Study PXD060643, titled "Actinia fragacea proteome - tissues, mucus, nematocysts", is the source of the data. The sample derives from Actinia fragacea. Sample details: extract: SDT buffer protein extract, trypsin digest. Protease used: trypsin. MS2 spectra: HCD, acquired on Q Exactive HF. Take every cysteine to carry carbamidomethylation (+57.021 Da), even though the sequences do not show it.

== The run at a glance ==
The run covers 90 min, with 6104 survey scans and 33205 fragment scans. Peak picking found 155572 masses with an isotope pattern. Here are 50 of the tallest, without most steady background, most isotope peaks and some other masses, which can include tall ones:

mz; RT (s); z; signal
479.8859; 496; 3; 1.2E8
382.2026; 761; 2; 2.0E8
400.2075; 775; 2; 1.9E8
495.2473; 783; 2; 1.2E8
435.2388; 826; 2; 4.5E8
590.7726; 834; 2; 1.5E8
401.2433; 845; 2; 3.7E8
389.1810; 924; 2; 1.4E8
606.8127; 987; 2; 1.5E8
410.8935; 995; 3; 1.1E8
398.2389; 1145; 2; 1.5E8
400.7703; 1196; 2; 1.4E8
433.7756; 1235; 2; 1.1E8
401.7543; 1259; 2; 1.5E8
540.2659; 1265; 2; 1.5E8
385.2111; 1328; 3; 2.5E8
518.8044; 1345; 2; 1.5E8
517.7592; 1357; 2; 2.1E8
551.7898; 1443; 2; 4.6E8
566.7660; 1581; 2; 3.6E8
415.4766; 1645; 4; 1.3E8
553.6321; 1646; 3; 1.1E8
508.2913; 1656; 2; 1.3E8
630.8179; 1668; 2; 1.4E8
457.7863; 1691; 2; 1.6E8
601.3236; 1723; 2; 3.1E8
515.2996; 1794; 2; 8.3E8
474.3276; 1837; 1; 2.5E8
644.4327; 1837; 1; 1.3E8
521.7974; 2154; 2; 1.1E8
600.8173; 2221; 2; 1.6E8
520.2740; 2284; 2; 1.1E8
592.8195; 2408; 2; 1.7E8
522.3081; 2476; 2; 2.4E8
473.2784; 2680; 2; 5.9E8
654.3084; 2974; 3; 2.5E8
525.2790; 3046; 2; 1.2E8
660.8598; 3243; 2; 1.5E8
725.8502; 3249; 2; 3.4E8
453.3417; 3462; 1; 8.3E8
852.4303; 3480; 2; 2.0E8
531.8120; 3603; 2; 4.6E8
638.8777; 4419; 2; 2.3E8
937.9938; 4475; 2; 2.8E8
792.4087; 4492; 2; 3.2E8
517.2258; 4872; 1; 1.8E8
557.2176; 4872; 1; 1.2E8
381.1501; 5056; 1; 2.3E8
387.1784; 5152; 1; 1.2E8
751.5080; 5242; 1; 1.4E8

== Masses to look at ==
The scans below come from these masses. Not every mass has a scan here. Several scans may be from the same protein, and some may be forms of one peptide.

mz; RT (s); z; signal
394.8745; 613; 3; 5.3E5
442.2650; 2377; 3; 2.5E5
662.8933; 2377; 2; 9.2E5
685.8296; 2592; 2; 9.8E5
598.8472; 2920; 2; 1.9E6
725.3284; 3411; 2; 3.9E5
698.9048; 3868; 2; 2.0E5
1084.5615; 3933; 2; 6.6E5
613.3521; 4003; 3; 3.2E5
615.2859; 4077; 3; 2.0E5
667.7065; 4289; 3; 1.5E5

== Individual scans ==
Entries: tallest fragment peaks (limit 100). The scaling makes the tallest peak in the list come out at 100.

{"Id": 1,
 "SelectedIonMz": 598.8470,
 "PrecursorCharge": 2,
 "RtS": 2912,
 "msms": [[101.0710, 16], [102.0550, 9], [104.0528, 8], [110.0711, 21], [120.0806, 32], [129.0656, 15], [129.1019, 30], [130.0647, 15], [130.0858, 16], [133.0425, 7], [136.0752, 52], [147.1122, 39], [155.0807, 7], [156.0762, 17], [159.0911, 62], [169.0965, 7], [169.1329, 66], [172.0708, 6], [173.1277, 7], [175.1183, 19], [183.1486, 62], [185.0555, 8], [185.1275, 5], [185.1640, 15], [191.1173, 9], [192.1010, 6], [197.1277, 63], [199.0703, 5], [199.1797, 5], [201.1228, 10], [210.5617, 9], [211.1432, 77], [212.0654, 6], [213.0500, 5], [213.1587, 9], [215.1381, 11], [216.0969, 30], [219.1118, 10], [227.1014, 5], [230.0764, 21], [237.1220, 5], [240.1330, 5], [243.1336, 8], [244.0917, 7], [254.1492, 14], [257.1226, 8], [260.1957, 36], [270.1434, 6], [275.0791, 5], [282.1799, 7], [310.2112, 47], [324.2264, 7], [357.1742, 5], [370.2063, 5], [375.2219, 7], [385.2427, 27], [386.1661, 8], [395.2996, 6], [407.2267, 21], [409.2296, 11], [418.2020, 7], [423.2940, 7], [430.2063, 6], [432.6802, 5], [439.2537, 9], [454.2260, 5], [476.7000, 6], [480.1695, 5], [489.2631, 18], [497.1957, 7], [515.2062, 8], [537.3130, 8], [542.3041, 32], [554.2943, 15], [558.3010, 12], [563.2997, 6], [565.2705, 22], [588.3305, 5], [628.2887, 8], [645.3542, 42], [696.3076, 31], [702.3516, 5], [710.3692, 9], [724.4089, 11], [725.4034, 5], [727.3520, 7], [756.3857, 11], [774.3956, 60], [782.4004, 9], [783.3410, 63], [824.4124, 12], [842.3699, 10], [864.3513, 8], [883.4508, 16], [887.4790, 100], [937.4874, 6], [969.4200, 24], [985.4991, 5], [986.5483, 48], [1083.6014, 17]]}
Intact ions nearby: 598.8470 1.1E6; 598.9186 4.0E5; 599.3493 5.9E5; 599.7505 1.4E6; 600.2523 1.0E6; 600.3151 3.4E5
Peptide candidates: {"LPVIEGVNDLK": 0.99}
Protein: Alpha-1,4 glucan phosphorylase (LOC116296092, A0A6P8HU41, Actinia tenebrosa)
Fragment assignments: {"Imm-E": 102.0550, "y1-H2O": 129.1019, "y1-NH3": 130.0858, "y1": 147.1122, "a2": 183.1486, "b2": 211.1432, "y2": 260.1957, "b3": 310.2112, "y3": 375.2219, "int GVND": 386.1661, "a4": 395.2996, "b4": 423.2940, "int PVIE": 439.2537, "y4": 489.2631, "y10^2": 542.3041, "y5": 588.3305, "y6": 645.3542, "y7-H2O": 756.3857, "y7": 774.3956, "y8": 887.4790, "b9": 937.4874, "y9": 986.5483, "y10": 1083.6014}
Probably mixed in: DNWSMFNER (2+, m/z 599.75): y1 175.1183, b2 230.0764, y3 418.2020, y4 565.2705, y5 696.3076, y6 783.3410, y7 969.4200

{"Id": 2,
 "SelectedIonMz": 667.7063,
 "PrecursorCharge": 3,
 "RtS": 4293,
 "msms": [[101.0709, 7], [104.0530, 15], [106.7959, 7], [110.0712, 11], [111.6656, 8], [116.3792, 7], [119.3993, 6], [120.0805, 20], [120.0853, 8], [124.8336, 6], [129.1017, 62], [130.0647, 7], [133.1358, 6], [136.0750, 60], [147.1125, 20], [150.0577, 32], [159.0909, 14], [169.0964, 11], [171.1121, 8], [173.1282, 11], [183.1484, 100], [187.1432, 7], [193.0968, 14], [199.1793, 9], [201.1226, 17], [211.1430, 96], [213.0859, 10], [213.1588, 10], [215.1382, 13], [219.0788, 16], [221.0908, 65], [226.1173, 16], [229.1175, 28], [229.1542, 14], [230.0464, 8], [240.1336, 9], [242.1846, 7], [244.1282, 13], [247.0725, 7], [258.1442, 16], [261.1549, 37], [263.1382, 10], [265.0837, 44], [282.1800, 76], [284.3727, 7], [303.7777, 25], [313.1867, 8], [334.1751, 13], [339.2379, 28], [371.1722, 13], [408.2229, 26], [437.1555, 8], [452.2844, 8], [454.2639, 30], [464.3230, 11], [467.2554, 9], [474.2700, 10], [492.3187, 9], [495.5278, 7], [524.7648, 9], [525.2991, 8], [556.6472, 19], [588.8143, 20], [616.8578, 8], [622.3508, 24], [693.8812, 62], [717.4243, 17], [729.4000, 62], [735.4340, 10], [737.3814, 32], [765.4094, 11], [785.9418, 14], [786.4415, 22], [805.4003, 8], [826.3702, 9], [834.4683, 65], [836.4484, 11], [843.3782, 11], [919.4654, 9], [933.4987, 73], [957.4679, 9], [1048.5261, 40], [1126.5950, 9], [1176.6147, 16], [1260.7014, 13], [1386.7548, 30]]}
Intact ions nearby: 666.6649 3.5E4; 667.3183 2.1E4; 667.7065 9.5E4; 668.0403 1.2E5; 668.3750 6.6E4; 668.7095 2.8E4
Peptide candidates: {"YGIPLAPLKDPVDTLFNK": 0.99}
Protein: Glutathione S-transferase kappa (LOC116291424, A0A6P8HHN1, Actinia tenebrosa)
Fragment assignments: {"Imm-F": 120.0805, "y1-H2O": 129.1017, "Imm-Y": 136.0750, "y1": 147.1125, "int AP": 169.0964, "int GI": 171.1121, "int IP-CO": 183.1484, "int TL-CO": 187.1432, "a2": 193.0968, "int IP": 211.1430, "int DP": 213.0859, "int TL": 215.1382, "b2": 221.0908, "int LK": 242.1846, "y2-NH3": 244.1282, "y2": 261.1549, "int PLA": 282.1800, "b3": 334.1751, "int PLK": 339.2379, "y3": 408.2229, "int PLKD": 454.2639, "y8^2": 467.2554, "int PLAPL": 492.3187, "y9^2": 524.7648, "y15^3": 556.6472, "y10^2": 588.8143, "y5": 622.3508, "y12^2": 693.8812, "y13^2": 729.4000, "y6": 737.3814, "y14^2": 785.9418, "y14^2 13C": 786.4415, "y15^2": 834.4683, "y7": 836.4484, "y8": 933.4987, "y9": 1048.5261, "y10": 1176.6147, "y12": 1386.7548}

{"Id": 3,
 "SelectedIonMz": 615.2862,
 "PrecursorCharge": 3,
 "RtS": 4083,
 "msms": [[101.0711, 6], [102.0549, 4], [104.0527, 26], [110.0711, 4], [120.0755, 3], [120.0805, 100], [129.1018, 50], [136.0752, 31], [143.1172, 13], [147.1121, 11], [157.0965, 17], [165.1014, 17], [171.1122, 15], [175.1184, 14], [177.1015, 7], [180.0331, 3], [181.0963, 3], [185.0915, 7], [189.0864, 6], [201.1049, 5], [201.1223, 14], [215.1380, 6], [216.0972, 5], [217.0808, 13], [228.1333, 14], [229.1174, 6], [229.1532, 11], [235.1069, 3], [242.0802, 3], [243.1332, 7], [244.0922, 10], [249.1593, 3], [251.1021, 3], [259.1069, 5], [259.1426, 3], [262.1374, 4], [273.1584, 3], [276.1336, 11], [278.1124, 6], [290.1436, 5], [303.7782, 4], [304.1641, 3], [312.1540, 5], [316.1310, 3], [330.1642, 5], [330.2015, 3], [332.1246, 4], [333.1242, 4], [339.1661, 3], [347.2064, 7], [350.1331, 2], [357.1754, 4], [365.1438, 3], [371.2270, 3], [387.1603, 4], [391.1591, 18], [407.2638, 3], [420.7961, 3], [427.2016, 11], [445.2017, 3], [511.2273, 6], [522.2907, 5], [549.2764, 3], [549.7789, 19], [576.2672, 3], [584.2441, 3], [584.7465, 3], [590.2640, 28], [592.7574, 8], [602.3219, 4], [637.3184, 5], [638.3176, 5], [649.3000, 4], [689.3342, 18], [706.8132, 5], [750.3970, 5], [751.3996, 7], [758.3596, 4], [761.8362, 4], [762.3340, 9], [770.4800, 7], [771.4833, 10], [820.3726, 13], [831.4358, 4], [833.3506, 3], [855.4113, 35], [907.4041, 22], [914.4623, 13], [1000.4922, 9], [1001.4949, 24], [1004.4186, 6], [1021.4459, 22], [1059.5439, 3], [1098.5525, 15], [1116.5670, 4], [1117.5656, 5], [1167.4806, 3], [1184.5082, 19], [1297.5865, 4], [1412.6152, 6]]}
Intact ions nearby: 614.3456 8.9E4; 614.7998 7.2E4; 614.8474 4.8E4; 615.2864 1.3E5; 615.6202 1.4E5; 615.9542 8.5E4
Peptide candidates: {"GVFQDIYNSMVYHDR": 0.99}
Protein: Alpha-1,4 glucan phosphorylase (LOC116296092, A0A6P8HU41, Actinia tenebrosa)
Fragment assignments: {"Imm-Q": 101.0711, "Imm-M": 104.0527, "Imm-H": 110.0711, "Imm-F": 120.0805, "a2": 129.1018, "Imm-Y": 136.0752, "b2": 157.0965, "y1": 175.1184, "int DI-CO": 201.1223, "int QD-CO": 216.0972, "int DI": 229.1174, "int QD": 244.0922, "int FQ": 276.1336, "int YN": 278.1124, "y2": 290.1436, "b3": 304.1641, "int QDI": 357.1754, "int YNS": 365.1438, "int FQD": 391.1591, "y3": 427.2016, "y7-H2O^2": 445.2017, "y8^2": 511.2273, "y9-NH3^2": 584.2441, "y9-NH3^2 13C": 584.7465, "y4": 590.2640, "y9^2": 592.7574, "y10^2": 649.3000, "y5": 689.3342, "y11^2": 706.8132, "y12-H2O^2": 761.8362, "y12-NH3^2": 762.3340, "y6": 820.3726, "y7": 907.4041, "y8-NH3": 1004.4186, "y8": 1021.4459, "y9-NH3": 1167.4806, "y9": 1184.5082, "y10": 1297.5865, "y11": 1412.6152}

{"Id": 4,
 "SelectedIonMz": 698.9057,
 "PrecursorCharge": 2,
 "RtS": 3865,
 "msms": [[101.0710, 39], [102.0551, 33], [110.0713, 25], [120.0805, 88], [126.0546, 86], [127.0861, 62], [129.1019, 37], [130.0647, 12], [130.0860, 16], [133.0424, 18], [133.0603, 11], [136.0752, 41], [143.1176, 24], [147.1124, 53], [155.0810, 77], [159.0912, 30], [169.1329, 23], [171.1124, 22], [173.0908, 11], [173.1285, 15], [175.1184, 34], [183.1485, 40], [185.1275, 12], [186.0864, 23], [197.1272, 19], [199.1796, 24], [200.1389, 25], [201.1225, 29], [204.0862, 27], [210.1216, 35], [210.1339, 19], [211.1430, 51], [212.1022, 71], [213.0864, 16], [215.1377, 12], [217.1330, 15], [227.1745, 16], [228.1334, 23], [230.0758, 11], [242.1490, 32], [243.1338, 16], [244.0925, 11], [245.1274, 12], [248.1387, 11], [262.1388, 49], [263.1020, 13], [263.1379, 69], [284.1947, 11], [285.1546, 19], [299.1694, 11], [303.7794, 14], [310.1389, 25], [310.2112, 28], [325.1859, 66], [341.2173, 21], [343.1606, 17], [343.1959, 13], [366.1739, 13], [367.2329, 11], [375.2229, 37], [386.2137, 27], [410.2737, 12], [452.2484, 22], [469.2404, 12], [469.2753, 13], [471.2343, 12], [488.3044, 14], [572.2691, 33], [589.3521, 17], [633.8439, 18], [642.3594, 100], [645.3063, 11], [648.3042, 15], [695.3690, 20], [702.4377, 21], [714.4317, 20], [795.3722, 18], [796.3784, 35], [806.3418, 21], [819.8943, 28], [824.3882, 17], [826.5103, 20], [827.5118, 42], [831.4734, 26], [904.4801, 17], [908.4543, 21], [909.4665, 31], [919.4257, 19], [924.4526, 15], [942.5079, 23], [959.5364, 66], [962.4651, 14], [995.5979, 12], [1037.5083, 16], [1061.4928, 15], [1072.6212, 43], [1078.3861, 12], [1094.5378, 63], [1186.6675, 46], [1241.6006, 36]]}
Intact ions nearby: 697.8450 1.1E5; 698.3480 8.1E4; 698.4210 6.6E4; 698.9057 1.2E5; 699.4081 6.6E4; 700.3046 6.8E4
Peptide candidates: {"LPNIQELTILDK": 0.99}
Protein: Metalloendopeptidase (LOC116303370, A0A6P8IPE1, Actinia tenebrosa)
Fragment assignments: {"Imm-Q": 101.0710, "Imm-E": 102.0551, "y1-H2O": 129.1019, "y1-NH3": 130.0860, "y1": 147.1124, "a2": 183.1485, "b2": 211.1430, "y2": 262.1388, "b3": 325.1859, "y3": 375.2229, "y4": 488.3044, "y5": 589.3521, "y11-NH3^2": 633.8439, "y11^2": 642.3594, "b6": 695.3690, "y6": 702.4377, "y7": 831.4734, "y8-NH3": 942.5079, "y8": 959.5364, "y9": 1072.6212, "y10": 1186.6675}

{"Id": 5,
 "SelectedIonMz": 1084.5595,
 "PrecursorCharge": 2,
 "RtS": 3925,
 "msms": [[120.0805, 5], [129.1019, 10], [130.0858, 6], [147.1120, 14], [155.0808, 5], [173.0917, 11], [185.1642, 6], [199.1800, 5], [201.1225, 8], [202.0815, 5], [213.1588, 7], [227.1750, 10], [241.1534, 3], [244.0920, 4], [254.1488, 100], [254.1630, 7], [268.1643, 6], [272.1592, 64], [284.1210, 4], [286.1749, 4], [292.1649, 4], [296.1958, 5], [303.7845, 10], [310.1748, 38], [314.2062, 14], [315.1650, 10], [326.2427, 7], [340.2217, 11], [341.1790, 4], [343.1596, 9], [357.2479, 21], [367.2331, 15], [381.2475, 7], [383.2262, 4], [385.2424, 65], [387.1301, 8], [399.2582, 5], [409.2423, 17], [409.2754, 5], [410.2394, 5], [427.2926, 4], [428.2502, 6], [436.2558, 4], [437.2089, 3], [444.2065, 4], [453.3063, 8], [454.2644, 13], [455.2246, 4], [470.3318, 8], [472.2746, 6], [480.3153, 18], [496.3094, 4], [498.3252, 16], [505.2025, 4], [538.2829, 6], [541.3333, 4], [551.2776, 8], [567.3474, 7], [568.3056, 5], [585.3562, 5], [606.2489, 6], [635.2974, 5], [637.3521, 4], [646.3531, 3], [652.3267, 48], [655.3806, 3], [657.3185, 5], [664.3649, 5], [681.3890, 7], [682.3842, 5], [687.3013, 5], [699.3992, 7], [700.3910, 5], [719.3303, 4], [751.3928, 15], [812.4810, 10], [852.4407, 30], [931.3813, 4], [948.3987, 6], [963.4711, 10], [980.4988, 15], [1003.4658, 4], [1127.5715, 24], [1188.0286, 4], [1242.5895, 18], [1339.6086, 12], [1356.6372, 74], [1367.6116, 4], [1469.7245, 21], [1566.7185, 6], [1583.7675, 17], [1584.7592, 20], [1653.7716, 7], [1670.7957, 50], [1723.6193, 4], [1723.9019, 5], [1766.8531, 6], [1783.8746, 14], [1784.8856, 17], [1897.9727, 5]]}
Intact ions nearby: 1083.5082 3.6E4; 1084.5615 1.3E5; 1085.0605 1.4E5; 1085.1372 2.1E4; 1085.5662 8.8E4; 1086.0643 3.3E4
Peptide candidates: {"TTVLGLNINDFQTVNEVYK": 0.65, "TTVLLGNINDFQTVNEVYK": 0.10}
Fragment assignments (best match): {"Imm-F": 120.0805, "y1-H2O": 129.1019, "y1-NH3": 130.0858, "y1": 147.1120, "y2-H2O": 292.1649, "int TVL-H2O": 296.1958, "y2": 310.1748, "int TVL": 314.2062, "int TVN": 315.1650, "int IND": 343.1596, "y3": 409.2423, "int TVNE": 444.2065, "b5-H2O": 454.2644, "b5": 472.2746, "int NDFQ": 505.2025, "y4": 538.2829, "b6-H2O": 567.3474, "b6": 585.3562, "y5-NH3": 635.2974, "y5": 652.3267, "b7-H2O": 681.3890, "b7": 699.3992, "y6": 751.3928, "b8": 812.4810, "y7": 852.4407, "y8-NH3": 963.4711, "y8": 980.4988, "y9": 1127.5715, "y10": 1242.5895, "y11-NH3": 1339.6086, "y11": 1356.6372, "y12": 1469.7245, "y13": 1583.7675, "y13 13C": 1584.7592}

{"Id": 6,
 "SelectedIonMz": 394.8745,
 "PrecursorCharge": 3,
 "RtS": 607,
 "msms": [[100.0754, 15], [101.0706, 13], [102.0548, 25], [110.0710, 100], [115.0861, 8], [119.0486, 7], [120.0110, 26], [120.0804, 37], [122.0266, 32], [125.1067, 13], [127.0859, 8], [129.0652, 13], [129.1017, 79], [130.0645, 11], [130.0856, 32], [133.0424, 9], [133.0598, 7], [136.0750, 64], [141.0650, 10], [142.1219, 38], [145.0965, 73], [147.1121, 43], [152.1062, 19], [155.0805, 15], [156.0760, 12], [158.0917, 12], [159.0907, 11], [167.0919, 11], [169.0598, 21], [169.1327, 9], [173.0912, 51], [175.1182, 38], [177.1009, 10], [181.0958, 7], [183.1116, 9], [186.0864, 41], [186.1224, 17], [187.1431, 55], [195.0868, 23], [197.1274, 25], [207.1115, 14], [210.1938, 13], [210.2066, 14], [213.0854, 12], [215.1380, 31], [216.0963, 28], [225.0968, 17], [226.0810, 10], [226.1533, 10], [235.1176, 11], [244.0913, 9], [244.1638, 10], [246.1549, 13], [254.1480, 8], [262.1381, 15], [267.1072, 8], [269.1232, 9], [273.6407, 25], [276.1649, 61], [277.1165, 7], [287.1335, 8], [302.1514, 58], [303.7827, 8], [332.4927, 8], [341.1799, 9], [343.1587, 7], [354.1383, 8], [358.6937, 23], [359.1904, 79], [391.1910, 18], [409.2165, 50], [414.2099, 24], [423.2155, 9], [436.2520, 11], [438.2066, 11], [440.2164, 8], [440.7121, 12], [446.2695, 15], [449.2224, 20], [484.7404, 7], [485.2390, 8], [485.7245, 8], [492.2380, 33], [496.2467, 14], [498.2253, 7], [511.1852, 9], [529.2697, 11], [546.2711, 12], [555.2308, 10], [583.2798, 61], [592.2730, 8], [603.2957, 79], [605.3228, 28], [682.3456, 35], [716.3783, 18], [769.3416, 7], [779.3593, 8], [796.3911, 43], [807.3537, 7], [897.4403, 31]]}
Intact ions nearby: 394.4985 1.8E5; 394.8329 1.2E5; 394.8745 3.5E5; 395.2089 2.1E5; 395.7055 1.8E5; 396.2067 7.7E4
Peptide candidates: {"LTATNVSHPDK": 0.99}
Protein: Glutathione S-transferase kappa (LOC116291424, A0A6P8HHN1, Actinia tenebrosa)
Fragment assignments: {"Imm-H": 110.0710, "y1-H2O": 129.1017, "y1-NH3": 130.0856, "y1": 147.1121, "a2": 187.1431, "b2-H2O": 197.1274, "b2": 215.1380, "y2": 262.1381, "int ATN-H2O": 269.1232, "int ATN": 287.1335, "y3-H2O": 341.1799, "y3": 359.1904, "int NVSH": 438.2066, "y8-H2O^2": 440.2164, "y8-NH3^2": 440.7121, "y8^2": 449.2224, "y9^2": 484.7404, "y9^2 13C": 485.2390, "y4": 496.2467, "y5": 583.2798, "y6": 682.3456, "y7-NH3": 779.3593, "y7": 796.3911, "y8": 897.4403}

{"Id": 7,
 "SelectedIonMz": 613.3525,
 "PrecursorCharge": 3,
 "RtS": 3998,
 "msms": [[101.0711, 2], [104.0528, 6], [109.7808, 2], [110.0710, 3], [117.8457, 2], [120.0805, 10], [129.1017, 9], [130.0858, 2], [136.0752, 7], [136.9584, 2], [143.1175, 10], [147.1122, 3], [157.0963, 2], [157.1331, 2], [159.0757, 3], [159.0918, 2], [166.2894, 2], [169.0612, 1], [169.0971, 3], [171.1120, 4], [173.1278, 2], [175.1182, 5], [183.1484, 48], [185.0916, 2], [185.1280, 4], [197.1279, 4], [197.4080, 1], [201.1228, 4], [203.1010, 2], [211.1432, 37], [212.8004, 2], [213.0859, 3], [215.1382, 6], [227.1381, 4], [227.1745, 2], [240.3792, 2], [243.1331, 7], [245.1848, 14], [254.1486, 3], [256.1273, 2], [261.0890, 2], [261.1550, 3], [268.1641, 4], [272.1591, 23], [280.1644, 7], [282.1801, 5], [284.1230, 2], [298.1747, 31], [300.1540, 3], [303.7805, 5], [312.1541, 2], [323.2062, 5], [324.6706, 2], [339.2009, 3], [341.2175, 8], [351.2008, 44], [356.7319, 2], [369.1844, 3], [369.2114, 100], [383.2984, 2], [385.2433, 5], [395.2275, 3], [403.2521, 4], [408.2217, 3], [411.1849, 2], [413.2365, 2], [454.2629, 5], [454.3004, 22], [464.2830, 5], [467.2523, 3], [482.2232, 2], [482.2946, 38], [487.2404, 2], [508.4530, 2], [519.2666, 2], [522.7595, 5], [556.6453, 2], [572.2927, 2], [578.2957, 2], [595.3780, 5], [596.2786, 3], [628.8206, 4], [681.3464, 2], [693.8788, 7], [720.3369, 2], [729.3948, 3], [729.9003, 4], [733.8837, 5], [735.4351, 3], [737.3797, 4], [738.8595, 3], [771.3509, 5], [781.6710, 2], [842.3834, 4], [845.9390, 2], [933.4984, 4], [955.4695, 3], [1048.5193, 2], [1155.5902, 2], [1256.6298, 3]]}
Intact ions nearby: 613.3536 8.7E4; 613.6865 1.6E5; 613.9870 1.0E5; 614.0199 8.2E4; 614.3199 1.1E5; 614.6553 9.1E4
Compared with scan 2, this peptide measures about 163.06 Da lighter. Shared peaks include scan 2's y3, y6, y8, y8^2, y9, y12^2, y13^2 and y15^3. Moved by the same mass: scan 2's b3 to 171.1120 (b2 here).
Peptide candidates: {"GIPLAPLKDPVDTLFNK": 0.90}
Protein: Glutathione S-transferase kappa (LOC116291424, A0A6P8HHN1, Actinia tenebrosa)
Fragment assignments: {"Imm-F": 120.0805, "y1-H2O": 129.1017, "y1-NH3": 130.0858, "a2": 143.1175, "y1": 147.1122, "b2": 171.1120, "y2": 261.1550, "b3": 268.1641, "y3": 408.2217, "y8^2": 467.2523, "y15^3": 556.6453, "y12^2": 693.8788, "y13^2": 729.3948, "y13^2 13C": 729.9003, "y6": 737.3797, "y8": 933.4984, "y9": 1048.5193}

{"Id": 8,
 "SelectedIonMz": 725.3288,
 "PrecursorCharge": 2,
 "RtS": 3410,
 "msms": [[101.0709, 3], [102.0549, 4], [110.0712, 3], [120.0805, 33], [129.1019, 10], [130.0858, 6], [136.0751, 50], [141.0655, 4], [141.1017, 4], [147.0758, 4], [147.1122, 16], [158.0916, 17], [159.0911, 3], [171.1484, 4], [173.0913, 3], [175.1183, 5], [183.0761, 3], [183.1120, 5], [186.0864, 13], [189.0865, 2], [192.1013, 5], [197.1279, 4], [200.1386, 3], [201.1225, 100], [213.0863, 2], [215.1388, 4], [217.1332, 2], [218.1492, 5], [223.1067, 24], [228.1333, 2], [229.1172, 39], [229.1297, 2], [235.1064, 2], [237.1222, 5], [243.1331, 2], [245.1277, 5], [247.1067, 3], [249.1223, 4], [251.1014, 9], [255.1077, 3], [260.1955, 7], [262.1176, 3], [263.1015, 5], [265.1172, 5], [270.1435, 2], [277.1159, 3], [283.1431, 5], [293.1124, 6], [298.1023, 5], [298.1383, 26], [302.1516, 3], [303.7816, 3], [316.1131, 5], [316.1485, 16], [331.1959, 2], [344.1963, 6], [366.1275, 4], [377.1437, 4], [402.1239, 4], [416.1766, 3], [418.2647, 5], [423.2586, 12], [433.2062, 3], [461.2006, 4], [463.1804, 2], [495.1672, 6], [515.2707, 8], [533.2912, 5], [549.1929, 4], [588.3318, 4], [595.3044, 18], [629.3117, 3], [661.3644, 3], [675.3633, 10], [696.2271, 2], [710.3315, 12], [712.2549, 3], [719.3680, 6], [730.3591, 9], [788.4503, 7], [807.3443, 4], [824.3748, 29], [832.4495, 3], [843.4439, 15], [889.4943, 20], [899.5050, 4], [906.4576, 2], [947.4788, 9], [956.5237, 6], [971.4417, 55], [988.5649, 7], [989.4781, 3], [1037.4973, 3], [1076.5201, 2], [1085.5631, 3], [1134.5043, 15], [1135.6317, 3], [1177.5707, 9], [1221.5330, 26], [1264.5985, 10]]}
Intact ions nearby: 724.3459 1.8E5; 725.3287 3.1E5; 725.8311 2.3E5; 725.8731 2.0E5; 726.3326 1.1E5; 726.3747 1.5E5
Peptide candidates: {"DLSYFNDGDYIK": 0.99}
Protein: Alpha-1,4 glucan phosphorylase (LOC116296092, A0A6P8HU41, Actinia tenebrosa)
Fragment assignments: {"Imm-F": 120.0805, "y1-H2O": 129.1019, "y1-NH3": 130.0858, "Imm-Y": 136.0751, "y1": 147.1122, "a2": 201.1225, "int SY-CO": 223.1067, "b2": 229.1172, "int SY": 251.1014, "y2": 260.1955, "int FN": 262.1176, "b3-H2O": 298.1383, "b3": 316.1485, "int FND": 377.1437, "int NDGD": 402.1239, "y3": 423.2586, "b4-H2O": 461.2006, "y5": 595.3044, "y6": 710.3315, "y7-NH3": 807.3443, "y7": 824.3748, "y8": 971.4417, "y9": 1134.5043, "y10": 1221.5330}

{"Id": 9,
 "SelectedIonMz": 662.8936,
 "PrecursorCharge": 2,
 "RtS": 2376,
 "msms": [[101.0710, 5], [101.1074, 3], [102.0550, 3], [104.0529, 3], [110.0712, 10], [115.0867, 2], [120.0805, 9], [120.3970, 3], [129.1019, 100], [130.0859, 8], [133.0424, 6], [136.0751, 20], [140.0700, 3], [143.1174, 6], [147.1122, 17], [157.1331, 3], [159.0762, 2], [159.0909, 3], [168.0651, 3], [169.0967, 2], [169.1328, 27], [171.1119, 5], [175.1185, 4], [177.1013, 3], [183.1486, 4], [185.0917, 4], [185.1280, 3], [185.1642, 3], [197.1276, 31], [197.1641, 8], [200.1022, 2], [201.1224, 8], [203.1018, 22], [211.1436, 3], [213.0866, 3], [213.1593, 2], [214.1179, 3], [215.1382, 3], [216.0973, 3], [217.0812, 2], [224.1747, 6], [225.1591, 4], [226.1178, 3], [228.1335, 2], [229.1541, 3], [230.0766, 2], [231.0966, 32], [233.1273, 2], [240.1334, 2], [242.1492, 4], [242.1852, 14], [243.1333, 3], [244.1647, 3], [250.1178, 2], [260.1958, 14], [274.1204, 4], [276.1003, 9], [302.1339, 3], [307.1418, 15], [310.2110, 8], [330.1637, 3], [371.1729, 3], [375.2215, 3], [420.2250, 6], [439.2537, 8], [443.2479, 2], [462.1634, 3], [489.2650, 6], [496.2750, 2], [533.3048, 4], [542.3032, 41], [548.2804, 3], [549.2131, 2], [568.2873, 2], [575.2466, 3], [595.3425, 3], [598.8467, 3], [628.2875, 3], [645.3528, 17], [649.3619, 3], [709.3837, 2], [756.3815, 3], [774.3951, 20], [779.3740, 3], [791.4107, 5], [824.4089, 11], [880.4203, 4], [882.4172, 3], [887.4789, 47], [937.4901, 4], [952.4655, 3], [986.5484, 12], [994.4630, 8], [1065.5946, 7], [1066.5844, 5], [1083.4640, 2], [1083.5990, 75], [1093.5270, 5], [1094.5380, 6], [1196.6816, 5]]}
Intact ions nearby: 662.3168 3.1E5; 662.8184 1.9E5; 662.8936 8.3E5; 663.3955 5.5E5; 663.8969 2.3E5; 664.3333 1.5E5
Relative to scan 1, this peptide measures about 128.09 Da heavier. Recurring here: scan 1's y3, y4, y6, y7, y8, y9, y10 and y10^2. Shifted by that mass: scan 1's b9 to 1065.5946 (b10 here).
Peptide candidates: {"KLPVIEGVNDLK": 0.99}
Protein: Alpha-1,4 glucan phosphorylase (LOC116296092, A0A6P8HU41, Actinia tenebrosa)
Fragment assignments: {"a1": 101.1074, "Imm-E": 102.0550, "y1-H2O": 129.1019, "y1-NH3": 130.0859, "y1": 147.1122, "b2-H2O": 224.1747, "b2-NH3": 225.1591, "b2": 242.1852, "y2": 260.1958, "int LPV": 310.2110, "y3": 375.2215, "int PVIE": 439.2537, "y4": 489.2650, "int PVIEG": 496.2750, "y10^2": 542.3032, "int PVIEGV": 595.3425, "y11^2": 598.8467, "y6": 645.3528, "y7-H2O": 756.3815, "y7": 774.3951, "y8": 887.4789, "y9": 986.5484, "b10": 1065.5946, "y10": 1083.5990, "y11": 1196.6816}

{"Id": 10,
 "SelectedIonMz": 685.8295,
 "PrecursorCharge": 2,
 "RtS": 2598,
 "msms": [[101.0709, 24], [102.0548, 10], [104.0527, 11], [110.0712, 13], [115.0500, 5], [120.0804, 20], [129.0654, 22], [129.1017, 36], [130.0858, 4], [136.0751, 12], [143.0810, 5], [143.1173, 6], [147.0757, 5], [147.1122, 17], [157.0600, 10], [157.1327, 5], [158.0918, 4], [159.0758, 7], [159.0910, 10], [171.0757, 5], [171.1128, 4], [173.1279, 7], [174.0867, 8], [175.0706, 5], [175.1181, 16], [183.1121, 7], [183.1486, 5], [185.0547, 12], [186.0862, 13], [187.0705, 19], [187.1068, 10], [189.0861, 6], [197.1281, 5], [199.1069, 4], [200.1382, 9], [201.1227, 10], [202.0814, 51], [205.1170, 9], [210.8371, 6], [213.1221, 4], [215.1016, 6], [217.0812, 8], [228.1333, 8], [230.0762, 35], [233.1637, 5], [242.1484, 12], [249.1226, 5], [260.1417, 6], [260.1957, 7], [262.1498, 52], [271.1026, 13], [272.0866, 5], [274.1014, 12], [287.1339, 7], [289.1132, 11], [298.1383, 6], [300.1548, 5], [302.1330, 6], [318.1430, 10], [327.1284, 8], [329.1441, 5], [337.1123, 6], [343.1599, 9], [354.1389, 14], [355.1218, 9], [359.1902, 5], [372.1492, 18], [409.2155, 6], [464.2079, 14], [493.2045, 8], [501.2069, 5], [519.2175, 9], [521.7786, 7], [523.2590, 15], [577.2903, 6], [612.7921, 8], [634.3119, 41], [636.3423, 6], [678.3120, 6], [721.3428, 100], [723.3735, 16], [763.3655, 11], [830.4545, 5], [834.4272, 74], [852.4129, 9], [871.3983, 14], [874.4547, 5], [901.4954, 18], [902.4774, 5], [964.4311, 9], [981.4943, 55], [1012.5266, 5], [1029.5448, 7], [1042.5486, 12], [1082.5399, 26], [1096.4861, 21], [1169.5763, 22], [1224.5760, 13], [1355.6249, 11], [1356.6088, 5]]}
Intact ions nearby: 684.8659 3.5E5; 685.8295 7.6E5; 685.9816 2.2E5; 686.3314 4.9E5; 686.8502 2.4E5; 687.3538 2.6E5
Peptide candidates: {"SNSTFLSGLSDSR": 0.99}
Protein: Probable S-adenosylmethionine-dependent methyltransferase At5g38780 isoform X1 (LOC116292085, A0A6P8HRC1, Actinia tenebrosa)
Fragment assignments: {"Imm-F": 120.0804, "int GL-CO": 143.1173, "y1-NH3": 158.0918, "int ST-H2O": 171.0757, "int GL": 171.1128, "int LS-CO": 173.1279, "a2": 174.0867, "y1": 175.1181, "int LS-H2O": 183.1121, "b2-NH3": 185.0547, "int ST": 189.0861, "int LS": 201.1227, "b2": 202.0814, "int TF": 249.1226, "y2": 262.1498, "b3-H2O": 271.1026, "b3-NH3": 272.0866, "b3": 289.1132, "b4-H2O": 372.1492, "y4": 464.2079, "b5-H2O": 519.2175, "y5": 577.2903, "y6": 634.3119, "y7": 721.3428, "y8": 834.4272, "y9": 981.4943, "y10": 1082.5399, "y11": 1169.5763}

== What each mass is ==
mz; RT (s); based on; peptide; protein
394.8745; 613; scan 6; LTATNVSHPDK; Glutathione S-transferase kappa (A0A6P8HHN1)
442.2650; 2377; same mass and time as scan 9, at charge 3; KLPVIEGVNDLK; Alpha-1,4 glucan phosphorylase (A0A6P8HU41)
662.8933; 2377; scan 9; KLPVIEGVNDLK; Alpha-1,4 glucan phosphorylase (A0A6P8HU41)
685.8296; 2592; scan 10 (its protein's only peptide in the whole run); SNSTFLSGLSDSR; Probable S-adenosylmethionine-dependent methyltransferase At5g38780 isoform X1 (A0A6P8HRC1) (rests on one peptide)
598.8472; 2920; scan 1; LPVIEGVNDLK; Alpha-1,4 glucan phosphorylase (A0A6P8HU41)
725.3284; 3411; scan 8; DLSYFNDGDYIK; Alpha-1,4 glucan phosphorylase (A0A6P8HU41)
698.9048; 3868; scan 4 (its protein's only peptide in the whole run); LPNIQELTILDK; Metalloendopeptidase (A0A6P8IPE1) (rests on one peptide)
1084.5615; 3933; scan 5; TTVLGLNINDFQTVNEVYK (uncertain); -
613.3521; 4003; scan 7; GIPLAPLKDPVDTLFNK; Glutathione S-transferase kappa (A0A6P8HHN1)
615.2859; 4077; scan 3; GVFQDIYNSMVYHDR; Alpha-1,4 glucan phosphorylase (A0A6P8HU41)
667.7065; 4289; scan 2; YGIPLAPLKDPVDTLFNK; Glutathione S-transferase kappa (A0A6P8HHN1)

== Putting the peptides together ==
- Scans 1, 3, 8 and 9: 4 peptides of Alpha-1,4 glucan phosphorylase (LOC116296092, A0A6P8HU41, Actinia tenebrosa). These scans cover residues 19-30, 257-268 and 760-774 of its 845 residues.
- Scans 2, 6 and 7: 3 peptides of Glutathione S-transferase kappa (LOC116291424, A0A6P8HHN1, Actinia tenebrosa). These scans cover residues 77-94 and 103-113 of its 225 residues.